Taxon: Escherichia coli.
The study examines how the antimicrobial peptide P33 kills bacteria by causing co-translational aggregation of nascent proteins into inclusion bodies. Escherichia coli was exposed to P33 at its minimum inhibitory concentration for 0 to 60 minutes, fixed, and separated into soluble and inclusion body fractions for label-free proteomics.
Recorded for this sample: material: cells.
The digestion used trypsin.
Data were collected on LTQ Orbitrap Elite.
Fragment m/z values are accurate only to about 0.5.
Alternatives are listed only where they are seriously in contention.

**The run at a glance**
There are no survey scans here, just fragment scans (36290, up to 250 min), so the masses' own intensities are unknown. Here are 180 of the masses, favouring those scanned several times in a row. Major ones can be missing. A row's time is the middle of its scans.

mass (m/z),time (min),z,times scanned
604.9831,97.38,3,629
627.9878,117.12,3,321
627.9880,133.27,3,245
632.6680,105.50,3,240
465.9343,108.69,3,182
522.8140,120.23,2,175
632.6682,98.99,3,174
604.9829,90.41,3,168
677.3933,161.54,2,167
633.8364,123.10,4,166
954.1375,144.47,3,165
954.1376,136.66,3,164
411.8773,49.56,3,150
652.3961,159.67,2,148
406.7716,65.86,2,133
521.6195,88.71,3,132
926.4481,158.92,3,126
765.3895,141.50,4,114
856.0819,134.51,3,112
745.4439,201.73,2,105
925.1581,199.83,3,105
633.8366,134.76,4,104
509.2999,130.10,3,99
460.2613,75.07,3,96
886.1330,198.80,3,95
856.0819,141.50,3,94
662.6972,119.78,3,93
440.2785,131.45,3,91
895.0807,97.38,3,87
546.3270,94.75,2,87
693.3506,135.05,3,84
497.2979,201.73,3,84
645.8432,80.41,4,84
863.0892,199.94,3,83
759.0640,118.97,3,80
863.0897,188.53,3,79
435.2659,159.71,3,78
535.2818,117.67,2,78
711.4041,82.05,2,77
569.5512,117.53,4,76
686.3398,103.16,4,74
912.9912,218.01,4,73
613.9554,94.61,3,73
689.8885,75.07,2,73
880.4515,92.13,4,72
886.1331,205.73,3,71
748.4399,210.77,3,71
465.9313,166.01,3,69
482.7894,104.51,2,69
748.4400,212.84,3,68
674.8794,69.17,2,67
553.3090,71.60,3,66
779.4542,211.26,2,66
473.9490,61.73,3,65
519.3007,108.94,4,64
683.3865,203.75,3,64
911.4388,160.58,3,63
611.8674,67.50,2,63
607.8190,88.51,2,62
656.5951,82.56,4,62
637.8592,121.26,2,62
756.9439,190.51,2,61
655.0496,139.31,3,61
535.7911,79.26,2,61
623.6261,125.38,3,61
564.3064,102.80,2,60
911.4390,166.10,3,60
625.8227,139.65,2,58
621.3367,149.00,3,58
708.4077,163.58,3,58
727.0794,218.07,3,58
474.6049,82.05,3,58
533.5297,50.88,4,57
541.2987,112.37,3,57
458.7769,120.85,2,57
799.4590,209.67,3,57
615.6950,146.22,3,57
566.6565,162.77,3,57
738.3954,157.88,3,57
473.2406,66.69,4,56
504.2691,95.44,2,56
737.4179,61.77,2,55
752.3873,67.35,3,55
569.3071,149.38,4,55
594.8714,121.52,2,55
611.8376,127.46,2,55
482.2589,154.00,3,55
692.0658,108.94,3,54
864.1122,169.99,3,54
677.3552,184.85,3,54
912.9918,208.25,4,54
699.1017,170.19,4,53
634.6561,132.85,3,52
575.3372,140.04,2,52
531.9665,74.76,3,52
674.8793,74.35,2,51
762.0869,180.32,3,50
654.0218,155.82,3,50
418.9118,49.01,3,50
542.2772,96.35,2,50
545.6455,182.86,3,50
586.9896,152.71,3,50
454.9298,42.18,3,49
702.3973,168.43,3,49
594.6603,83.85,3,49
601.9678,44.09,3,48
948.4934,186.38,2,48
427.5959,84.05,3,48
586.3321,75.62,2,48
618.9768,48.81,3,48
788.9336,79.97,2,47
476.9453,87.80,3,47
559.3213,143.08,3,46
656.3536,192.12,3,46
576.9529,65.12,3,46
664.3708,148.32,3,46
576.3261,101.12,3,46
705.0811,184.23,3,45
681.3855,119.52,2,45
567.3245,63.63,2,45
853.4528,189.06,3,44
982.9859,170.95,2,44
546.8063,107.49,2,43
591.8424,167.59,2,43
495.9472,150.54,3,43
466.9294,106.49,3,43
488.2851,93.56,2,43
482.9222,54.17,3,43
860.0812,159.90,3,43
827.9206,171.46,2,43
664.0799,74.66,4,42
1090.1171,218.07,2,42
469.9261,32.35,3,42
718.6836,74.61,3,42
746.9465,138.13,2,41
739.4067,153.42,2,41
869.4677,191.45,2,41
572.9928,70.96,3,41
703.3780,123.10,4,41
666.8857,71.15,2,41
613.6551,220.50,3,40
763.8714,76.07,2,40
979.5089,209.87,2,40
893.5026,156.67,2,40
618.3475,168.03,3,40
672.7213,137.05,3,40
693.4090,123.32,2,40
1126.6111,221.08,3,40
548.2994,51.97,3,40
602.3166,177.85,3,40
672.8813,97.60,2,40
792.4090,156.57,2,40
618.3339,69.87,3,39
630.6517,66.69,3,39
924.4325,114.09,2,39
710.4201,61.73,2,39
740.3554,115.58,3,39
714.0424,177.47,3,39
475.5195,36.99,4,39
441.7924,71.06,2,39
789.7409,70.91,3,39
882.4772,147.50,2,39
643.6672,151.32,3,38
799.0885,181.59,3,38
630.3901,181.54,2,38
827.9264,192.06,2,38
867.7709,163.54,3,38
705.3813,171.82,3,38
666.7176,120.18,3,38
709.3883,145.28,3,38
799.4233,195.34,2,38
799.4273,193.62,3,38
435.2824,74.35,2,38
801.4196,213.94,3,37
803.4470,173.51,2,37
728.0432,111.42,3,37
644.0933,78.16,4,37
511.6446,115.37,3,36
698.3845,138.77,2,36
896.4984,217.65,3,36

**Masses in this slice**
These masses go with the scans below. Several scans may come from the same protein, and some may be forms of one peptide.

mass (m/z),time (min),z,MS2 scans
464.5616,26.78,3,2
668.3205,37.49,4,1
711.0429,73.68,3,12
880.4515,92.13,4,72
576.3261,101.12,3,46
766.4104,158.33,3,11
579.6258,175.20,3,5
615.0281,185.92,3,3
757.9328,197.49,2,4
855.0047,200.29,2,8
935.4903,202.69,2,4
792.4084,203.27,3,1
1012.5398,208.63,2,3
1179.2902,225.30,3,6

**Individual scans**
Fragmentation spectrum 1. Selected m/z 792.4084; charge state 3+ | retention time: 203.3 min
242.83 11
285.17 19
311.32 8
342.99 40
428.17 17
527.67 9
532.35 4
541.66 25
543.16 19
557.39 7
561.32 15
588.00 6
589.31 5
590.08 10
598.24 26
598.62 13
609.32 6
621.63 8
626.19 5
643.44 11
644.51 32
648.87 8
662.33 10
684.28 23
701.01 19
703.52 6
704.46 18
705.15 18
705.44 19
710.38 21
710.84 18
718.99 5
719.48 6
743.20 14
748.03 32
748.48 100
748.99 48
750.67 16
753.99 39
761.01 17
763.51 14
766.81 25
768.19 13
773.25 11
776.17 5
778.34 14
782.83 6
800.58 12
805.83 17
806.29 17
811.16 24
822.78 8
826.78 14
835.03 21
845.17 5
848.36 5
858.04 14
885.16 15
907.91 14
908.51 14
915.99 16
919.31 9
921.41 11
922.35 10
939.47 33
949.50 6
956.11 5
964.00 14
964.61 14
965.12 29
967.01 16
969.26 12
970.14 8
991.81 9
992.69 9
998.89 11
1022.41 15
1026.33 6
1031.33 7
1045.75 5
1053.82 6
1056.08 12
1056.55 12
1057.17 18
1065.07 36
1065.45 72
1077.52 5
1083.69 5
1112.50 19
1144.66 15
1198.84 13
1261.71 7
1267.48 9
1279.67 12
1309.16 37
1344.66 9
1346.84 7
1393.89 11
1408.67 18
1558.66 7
ID: LHRGNFTAVGQQIQTYLEDGK
Assignment confidence: 90%
Peak annotations: b10++ = 527.67, y5 = 561.32, y10++ = 598.24, y11++ = 662.33, b14++ = 776.17, b15++ = 826.78, b16++ = 907.91, b17++ = 964.61, b19-H2O++ = 1077.52

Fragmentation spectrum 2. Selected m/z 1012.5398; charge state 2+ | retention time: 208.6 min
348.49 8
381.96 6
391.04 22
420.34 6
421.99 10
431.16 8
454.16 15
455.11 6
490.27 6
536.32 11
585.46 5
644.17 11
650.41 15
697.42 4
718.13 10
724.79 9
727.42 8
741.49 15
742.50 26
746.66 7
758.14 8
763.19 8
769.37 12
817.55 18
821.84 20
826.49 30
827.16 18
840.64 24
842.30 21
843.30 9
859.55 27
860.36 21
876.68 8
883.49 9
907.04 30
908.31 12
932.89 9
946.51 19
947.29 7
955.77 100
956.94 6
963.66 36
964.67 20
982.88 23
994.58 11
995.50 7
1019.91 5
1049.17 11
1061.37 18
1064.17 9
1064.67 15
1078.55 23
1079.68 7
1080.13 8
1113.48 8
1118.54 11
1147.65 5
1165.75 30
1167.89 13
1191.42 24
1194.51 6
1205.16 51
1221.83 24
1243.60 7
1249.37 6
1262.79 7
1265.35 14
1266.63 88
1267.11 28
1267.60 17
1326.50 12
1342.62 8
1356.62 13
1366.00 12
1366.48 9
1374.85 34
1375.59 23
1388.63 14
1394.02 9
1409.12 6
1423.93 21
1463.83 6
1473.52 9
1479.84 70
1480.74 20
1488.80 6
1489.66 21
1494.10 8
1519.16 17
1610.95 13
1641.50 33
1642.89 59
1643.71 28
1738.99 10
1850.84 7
ID: FSNFIINKPFSAINNAAR
Assignment confidence: 90%
Peak annotations: y4 = 431.16, b8-H2O or y9-NH3 = 946.51, y9 = 963.66, b13 = 1479.84, b13 M+1 = 1480.74

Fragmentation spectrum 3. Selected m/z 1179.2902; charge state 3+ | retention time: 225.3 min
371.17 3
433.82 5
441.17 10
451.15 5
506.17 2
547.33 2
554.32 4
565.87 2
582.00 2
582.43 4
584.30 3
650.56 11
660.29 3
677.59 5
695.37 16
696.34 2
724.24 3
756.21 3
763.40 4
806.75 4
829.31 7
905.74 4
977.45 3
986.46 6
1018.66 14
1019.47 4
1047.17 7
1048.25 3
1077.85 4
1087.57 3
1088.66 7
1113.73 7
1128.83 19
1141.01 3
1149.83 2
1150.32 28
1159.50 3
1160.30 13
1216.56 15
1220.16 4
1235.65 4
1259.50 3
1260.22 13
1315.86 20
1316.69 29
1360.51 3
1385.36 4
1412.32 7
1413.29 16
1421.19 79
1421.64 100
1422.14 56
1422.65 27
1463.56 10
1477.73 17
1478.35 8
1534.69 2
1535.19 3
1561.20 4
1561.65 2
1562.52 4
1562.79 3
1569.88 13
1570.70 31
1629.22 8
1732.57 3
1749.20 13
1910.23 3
ID: SPNVALLPLISIPELETWVETWAFSETIHSR
Assignment confidence: 90%
Peak annotations: a5 = 441.17, b5-H2O = 451.15, a6 = 554.32, b6 = 582.43, b7 = 695.37, b7 M+1 = 696.34, y7 = 829.31, b9 = 905.74, b10 = 1018.66, b10 M+1 = 1019.47, b11-H2O = 1087.57, b11-NH3 = 1088.66, y19++ = 1159.50, y10-NH3 or y20++ = 1216.56, y21++ = 1259.50, b13 = 1315.86, y24-H2O++ = 1412.32, y24++ = 1421.64, y12 = 1463.56, y25++ = 1477.73, y13 = 1562.79, b29-H2O++ or b29-NH3++ = 1629.22

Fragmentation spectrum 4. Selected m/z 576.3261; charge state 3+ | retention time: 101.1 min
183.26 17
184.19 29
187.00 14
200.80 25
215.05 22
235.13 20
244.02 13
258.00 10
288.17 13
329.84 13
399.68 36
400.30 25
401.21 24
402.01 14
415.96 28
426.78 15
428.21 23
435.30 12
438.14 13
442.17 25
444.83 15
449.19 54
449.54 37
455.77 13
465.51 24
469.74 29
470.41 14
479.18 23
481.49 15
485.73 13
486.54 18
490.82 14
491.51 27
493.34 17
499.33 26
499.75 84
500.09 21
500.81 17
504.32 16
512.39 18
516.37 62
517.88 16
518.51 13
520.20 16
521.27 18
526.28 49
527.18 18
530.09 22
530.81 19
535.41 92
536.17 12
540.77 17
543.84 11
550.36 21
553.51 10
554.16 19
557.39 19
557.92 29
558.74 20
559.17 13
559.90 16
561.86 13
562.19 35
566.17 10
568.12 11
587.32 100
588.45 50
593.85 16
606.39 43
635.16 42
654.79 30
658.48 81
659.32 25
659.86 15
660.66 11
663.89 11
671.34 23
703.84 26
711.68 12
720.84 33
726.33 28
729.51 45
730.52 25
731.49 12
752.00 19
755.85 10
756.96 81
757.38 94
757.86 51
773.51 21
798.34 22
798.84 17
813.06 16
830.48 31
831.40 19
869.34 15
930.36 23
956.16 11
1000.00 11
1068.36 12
ID: LTGRPIC[Carbamidomethyl]VTAAADILR
Assignment confidence: 99%
Peak annotations: y2 = 288.17, b7++ = 399.68, y8++ = 415.96, b8++ = 449.19, y9++ = 465.51, b9++ = 499.75, y4 = 516.37, b10++ = 535.41, y5 = 587.32, y5 M+1 = 588.45, b12++ = 606.39, y6 = 658.48, y6 M+1 = 659.32, b13++ = 663.89, b14++ = 720.84, y7 = 729.51, y7 M+1 = 730.52, y14++ = 757.38, y8 = 830.48, y8 M+1 = 831.40

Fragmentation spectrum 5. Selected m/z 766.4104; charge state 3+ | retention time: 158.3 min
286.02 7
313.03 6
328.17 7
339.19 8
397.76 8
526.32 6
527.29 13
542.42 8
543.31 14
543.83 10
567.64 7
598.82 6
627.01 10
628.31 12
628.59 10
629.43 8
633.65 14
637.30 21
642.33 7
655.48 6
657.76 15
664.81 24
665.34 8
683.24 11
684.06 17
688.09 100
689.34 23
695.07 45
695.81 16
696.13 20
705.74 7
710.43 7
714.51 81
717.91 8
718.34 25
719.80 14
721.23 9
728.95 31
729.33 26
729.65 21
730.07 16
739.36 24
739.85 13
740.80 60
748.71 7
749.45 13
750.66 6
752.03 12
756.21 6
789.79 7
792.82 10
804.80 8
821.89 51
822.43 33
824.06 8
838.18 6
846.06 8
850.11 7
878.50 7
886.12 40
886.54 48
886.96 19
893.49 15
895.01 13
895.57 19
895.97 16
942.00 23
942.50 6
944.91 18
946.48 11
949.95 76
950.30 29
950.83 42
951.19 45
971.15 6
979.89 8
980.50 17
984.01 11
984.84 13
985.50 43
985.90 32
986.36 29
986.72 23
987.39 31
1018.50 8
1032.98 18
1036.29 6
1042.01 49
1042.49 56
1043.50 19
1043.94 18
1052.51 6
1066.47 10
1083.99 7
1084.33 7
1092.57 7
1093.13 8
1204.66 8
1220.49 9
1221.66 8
ID: ITLAQQWQAGDSIWSRPAIR
Assignment confidence: 99%
Peak annotations: b3 = 328.17, b5 = 527.29, b6-H2O = 637.30, b6 = 655.48, y12++ = 664.81, y18+++ = 695.07, y13++ or y19+++ = 728.95, y14++ = 821.89, y15++ = 886.12, y16++ = 949.95, y8-H2O = 980.50, y17++ = 985.50, y18++ = 1042.49, y19++ = 1092.57

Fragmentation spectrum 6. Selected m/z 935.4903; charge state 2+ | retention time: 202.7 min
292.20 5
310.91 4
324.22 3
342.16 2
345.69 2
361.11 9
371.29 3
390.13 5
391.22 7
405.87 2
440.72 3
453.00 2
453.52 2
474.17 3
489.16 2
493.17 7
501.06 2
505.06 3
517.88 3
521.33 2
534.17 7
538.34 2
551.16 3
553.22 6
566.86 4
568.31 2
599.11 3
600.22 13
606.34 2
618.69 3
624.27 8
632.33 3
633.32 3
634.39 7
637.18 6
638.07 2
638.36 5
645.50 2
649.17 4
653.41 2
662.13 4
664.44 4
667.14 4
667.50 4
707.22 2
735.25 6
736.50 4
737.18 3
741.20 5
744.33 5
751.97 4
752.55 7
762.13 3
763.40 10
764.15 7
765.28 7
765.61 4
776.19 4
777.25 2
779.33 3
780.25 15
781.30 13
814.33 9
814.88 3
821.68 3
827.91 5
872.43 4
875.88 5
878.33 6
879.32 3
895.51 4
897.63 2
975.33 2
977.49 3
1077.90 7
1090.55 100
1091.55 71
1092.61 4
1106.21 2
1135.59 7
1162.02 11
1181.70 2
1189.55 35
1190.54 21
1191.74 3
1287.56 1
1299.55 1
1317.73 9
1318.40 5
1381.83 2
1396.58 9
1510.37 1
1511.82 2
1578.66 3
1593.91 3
ID: LEFYQVPDLQYIVSR
Assignment confidence: 99%
Peak annotations: y3 = 361.11, b3 = 390.13, y4 = 474.17, b4 = 553.22, y5 = 637.18, y5 M+1 = 638.07, b6-NH3 = 763.40, y6 = 765.28, b6 = 780.25, y13++ = 814.33, y7 = 878.33, y7 M+1 = 879.32, b8-NH3 = 975.33, y9 = 1090.55, y9 M+1 = 1091.55, y10 = 1189.55, y10 M+1 = 1190.54, y11 = 1317.73, b11 = 1396.58

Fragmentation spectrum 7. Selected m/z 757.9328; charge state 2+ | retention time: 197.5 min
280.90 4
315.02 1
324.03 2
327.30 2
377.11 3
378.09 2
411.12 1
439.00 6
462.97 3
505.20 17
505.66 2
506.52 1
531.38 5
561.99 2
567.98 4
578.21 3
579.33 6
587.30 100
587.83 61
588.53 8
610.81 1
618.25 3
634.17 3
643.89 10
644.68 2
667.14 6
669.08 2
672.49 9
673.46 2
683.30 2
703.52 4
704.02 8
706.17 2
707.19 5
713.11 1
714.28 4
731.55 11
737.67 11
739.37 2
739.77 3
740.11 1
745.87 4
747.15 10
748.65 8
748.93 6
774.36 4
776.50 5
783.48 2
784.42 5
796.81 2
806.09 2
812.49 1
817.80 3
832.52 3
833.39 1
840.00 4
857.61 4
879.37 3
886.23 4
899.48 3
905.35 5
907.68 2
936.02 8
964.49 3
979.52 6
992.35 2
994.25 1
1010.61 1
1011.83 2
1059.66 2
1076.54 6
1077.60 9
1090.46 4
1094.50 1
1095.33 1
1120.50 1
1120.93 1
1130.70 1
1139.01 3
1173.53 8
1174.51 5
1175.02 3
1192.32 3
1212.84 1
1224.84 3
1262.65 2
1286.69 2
ID: IDLPPFTLIGATTR
Assignment confidence: 99%
Peak annotations: y3 = 377.11, b4 = 439.00, y5 = 505.20, y11++ = 587.30, y6 = 618.25, y12++ = 643.89, y7-NH3 = 714.28, y7 = 731.55, prec-H2O++ = 748.93, b7 = 784.42, y8 = 832.52, y8 M+1 = 833.39, b8-H2O = 879.37, y9 = 979.52, y10-NH3 = 1059.66, y10 = 1076.54, y11 = 1173.53, y11 M+1 = 1174.51

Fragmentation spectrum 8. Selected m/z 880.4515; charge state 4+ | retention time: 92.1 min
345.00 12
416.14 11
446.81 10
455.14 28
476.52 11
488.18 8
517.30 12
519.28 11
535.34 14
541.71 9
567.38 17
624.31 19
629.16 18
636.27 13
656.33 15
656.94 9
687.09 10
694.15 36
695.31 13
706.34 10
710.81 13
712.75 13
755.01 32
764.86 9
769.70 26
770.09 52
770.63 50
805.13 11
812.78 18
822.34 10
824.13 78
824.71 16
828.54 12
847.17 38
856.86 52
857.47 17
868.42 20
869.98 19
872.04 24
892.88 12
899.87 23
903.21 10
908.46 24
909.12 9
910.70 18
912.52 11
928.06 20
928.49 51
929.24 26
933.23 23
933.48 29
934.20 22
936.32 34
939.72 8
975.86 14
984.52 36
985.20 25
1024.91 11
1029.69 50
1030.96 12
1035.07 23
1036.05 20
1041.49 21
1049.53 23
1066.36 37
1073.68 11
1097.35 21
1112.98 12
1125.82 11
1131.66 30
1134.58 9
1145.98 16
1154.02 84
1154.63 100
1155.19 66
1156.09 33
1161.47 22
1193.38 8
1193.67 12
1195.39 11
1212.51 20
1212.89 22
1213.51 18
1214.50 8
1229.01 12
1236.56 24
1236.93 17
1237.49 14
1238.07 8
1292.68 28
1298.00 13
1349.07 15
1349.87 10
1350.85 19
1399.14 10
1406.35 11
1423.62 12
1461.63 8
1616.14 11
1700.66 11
ID: unknown

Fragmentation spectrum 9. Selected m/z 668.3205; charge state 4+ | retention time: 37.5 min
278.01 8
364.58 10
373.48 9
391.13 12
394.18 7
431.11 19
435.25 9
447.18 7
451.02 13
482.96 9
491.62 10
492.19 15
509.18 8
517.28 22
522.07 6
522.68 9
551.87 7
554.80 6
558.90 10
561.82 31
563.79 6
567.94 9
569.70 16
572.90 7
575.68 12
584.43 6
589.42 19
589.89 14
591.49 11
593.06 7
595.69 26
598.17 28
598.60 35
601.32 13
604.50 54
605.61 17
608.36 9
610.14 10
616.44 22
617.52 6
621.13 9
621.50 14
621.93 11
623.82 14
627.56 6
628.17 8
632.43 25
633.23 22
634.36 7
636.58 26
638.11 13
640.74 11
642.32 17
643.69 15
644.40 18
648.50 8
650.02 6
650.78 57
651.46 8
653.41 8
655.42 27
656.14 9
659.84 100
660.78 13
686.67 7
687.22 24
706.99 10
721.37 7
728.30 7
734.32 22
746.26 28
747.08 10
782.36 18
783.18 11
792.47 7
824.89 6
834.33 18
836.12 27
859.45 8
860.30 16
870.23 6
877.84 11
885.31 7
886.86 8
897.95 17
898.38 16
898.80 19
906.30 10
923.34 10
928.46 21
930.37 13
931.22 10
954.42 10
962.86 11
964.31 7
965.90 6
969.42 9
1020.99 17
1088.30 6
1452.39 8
ID: EGHKGSM[Oxidation]ASVAFHLNTQLNN[Deamidated]GESPK
Assignment confidence: 95%
Peak annotations: b4-NH3 = 435.25, b5 = 509.18, y5 = 517.28, b16+++ = 561.82, b17+++ = 604.50, b12++ = 610.14, y6 = 632.43, y7-H2O = 728.30, y7 = 746.26, y7 M+1 = 747.08, y15++ = 836.12, y8 = 859.45, y16++ = 885.31, b17++ = 906.30, b18++ = 962.86, y9-H2O = 969.42

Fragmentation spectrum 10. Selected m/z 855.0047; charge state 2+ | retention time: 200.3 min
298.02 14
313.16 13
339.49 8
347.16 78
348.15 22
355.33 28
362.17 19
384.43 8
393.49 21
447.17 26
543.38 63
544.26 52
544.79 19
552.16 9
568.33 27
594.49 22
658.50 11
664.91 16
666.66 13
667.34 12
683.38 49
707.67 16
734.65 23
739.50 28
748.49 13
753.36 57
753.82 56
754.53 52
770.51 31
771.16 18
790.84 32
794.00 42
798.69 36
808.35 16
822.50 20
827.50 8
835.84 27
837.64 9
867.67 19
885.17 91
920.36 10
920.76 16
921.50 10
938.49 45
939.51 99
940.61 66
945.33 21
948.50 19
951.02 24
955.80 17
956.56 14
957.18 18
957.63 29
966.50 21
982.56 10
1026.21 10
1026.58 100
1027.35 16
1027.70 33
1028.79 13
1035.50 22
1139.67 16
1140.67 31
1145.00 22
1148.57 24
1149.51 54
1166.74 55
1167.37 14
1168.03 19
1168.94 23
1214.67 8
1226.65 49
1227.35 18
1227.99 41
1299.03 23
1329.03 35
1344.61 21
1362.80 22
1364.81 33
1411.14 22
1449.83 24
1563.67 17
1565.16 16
ID: VAQLASLSWPIPVSLK
Assignment confidence: 99%
Peak annotations: y3 = 347.16, a4 = 384.43, y5 = 543.38, b6-H2O = 552.16, b7 = 683.38, y7 = 753.36, b8 = 770.51, b9-H2O = 938.49, y8 = 939.51, y8 M+1 = 940.61, y9 = 1026.58, b10-H2O = 1035.50, y10 = 1139.67, b11-H2O = 1148.57, b11 = 1166.74, y11 = 1226.65, b13-H2O = 1344.61, b13 = 1362.80, b14 = 1449.83

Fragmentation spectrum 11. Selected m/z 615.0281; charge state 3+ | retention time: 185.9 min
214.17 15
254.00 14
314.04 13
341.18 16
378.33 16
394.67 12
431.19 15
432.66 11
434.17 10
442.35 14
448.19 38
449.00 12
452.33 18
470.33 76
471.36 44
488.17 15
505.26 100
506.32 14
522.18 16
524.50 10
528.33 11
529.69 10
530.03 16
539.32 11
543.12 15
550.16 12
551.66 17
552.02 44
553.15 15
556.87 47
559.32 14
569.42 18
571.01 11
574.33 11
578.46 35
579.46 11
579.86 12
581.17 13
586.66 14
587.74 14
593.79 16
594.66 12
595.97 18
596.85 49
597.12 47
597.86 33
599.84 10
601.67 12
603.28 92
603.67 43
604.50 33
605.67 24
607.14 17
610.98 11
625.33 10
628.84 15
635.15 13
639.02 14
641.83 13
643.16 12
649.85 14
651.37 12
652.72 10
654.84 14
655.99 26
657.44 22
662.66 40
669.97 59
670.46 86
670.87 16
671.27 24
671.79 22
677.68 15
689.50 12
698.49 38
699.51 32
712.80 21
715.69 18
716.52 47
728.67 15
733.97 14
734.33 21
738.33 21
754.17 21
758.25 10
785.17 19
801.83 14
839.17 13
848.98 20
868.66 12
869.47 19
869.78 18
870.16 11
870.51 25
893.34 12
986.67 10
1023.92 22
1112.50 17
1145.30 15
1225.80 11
ID: SIKIDLPPFTLIGATTR
Assignment confidence: 99%
Peak annotations: y4-NH3 = 431.19, b8++ = 432.66, b4 = 442.35, y4 = 448.19, y4 M+1 = 449.00, y5 = 505.26, b10++ = 556.87, b12++ = 669.97, b6 = 670.46, b13++ = 698.49, b14++ = 733.97, b10 = 1112.50, b11 = 1225.80

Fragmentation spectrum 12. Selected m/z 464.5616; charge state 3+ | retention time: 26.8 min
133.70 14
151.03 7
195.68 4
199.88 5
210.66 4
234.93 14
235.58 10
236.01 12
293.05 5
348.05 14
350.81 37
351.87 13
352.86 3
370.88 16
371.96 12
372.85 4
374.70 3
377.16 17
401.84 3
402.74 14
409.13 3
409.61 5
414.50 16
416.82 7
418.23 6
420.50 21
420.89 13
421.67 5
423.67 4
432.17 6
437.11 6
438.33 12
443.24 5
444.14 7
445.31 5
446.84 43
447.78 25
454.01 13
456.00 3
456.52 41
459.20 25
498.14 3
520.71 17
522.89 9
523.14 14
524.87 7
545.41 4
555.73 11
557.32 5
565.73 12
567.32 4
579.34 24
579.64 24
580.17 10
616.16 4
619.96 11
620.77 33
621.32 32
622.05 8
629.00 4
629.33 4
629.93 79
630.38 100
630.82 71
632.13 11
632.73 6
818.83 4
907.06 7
ID: unknown

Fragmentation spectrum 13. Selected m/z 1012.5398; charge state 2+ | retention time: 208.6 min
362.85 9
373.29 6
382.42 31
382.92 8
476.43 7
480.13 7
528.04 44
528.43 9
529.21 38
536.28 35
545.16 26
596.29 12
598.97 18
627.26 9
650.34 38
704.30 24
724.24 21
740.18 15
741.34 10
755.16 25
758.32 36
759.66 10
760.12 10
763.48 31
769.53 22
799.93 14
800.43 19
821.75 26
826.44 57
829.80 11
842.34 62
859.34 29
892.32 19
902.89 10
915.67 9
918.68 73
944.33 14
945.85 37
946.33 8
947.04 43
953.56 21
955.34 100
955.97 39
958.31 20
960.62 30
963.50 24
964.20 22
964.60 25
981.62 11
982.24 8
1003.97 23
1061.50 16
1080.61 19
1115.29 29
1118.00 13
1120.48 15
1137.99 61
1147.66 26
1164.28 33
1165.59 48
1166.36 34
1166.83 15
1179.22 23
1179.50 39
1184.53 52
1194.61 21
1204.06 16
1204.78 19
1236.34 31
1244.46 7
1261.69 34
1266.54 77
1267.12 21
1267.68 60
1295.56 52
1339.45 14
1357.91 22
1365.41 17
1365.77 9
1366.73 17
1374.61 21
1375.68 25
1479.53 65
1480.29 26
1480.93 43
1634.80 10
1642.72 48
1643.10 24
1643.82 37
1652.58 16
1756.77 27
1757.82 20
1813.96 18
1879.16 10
ID: FSNFIINKPFSAINNAAR
Assignment confidence: 90%
Peak annotations: y5 = 545.16, b6-H2O = 704.30, y9 = 963.50, b8 = 964.60, b9 = 1061.50, b11 = 1295.56, b12 = 1366.73

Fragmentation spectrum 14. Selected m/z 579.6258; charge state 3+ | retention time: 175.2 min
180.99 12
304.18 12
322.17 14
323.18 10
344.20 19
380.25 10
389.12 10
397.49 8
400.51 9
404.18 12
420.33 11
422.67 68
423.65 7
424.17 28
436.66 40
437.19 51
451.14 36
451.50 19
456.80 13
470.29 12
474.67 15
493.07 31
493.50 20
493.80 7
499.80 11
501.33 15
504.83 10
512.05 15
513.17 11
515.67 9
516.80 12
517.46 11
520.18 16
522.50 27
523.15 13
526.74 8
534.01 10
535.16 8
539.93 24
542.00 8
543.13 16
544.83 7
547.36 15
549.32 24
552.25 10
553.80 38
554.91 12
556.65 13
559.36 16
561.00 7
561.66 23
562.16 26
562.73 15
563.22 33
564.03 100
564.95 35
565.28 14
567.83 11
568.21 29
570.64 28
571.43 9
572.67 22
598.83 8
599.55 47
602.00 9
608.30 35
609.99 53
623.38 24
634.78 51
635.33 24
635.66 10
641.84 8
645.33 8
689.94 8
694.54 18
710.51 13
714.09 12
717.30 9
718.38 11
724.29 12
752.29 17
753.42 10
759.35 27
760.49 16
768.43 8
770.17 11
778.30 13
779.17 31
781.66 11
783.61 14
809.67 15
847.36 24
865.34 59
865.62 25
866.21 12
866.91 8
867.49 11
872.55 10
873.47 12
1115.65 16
ID: M[Oxidation]QQLQNIIETAFER
Assignment confidence: 90%
Peak annotations: y2 = 304.18, b3 = 404.18, b7++ = 437.19, y3 = 451.14, b8++ = 493.07, b10-H2O++ = 599.55, b10++ = 608.30, y5 = 623.38, b11-H2O++ = 634.78, b5 = 645.33, b12++ = 717.30, y6 = 752.29, y6 M+1 = 753.42, b6 = 759.35, b6 M+1 = 760.49, y7 = 865.34, b7 = 872.55

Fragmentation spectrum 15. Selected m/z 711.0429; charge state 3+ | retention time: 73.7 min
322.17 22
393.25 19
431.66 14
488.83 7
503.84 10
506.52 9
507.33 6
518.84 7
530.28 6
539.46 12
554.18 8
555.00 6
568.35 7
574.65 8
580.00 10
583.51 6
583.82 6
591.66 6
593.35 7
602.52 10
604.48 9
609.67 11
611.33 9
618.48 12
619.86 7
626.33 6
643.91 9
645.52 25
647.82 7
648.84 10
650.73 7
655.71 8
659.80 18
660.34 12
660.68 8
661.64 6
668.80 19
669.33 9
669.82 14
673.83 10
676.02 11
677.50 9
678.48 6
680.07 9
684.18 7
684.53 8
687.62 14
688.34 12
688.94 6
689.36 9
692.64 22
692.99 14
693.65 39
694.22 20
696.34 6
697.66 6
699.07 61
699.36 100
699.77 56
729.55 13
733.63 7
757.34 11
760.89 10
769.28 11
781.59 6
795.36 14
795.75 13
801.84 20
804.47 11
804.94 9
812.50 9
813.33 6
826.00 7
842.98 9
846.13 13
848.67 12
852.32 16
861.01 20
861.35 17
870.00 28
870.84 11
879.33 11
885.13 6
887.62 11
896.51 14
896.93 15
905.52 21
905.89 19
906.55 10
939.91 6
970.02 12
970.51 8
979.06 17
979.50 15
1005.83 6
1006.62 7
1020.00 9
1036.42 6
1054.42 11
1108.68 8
ID: HPVIAVTGSSGAGTTTTSLAFR
Assignment confidence: 99%
Peak annotations: y2 = 322.17, y3 = 393.25, b11++ = 503.84, b12++ = 539.46, y5 = 593.35, b14++ = 618.48, b15++ = 668.80, y6 = 694.22, y7 = 795.36, y18++ = 842.98, b19++ = 870.00, y8 = 896.51, b20++ = 905.52, b21++ = 979.06, b11 = 1006.62, y10 = 1054.42

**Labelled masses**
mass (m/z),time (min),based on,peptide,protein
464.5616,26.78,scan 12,unlabelled,-
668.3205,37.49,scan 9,EGHKGSM[Oxidation]ASVAFHLNTQLNN[Deamidated]GESPK,hldD
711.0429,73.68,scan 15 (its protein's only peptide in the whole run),HPVIAVTGSSGAGTTTTSLAFR,prkB (rests on one peptide)
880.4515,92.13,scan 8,unlabelled,-
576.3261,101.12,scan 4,LTGRPIC[Carbamidomethyl]VTAAADILR,ybeZ
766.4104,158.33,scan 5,ITLAQQWQAGDSIWSRPAIR,lamB
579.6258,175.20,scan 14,M[Oxidation]QQLQNIIETAFER,dapD
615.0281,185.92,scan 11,SIKIDLPPFTLIGATTR,ruvB
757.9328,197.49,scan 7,IDLPPFTLIGATTR,ruvB
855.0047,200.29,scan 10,VAQLASLSWPIPVSLK,anmK
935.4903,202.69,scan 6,LEFYQVPDLQYIVSR,ruvB
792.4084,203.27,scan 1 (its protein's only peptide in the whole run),LHRGNFTAVGQQIQTYLEDGK,ybcN (rests on one peptide)
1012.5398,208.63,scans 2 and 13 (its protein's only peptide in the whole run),FSNFIINKPFSAINNAAR,tdcR (rests on one peptide)
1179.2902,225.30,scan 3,SPNVALLPLISIPELETWVETWAFSETIHSR,nrdB

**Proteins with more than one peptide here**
- Scans 6, 7 and 11: 3 peptides of Holliday junction branch migration complex subunit RuvB (ruvB, P0A813). These scans cover residues 147-163 and 181-195 of its 336 residues.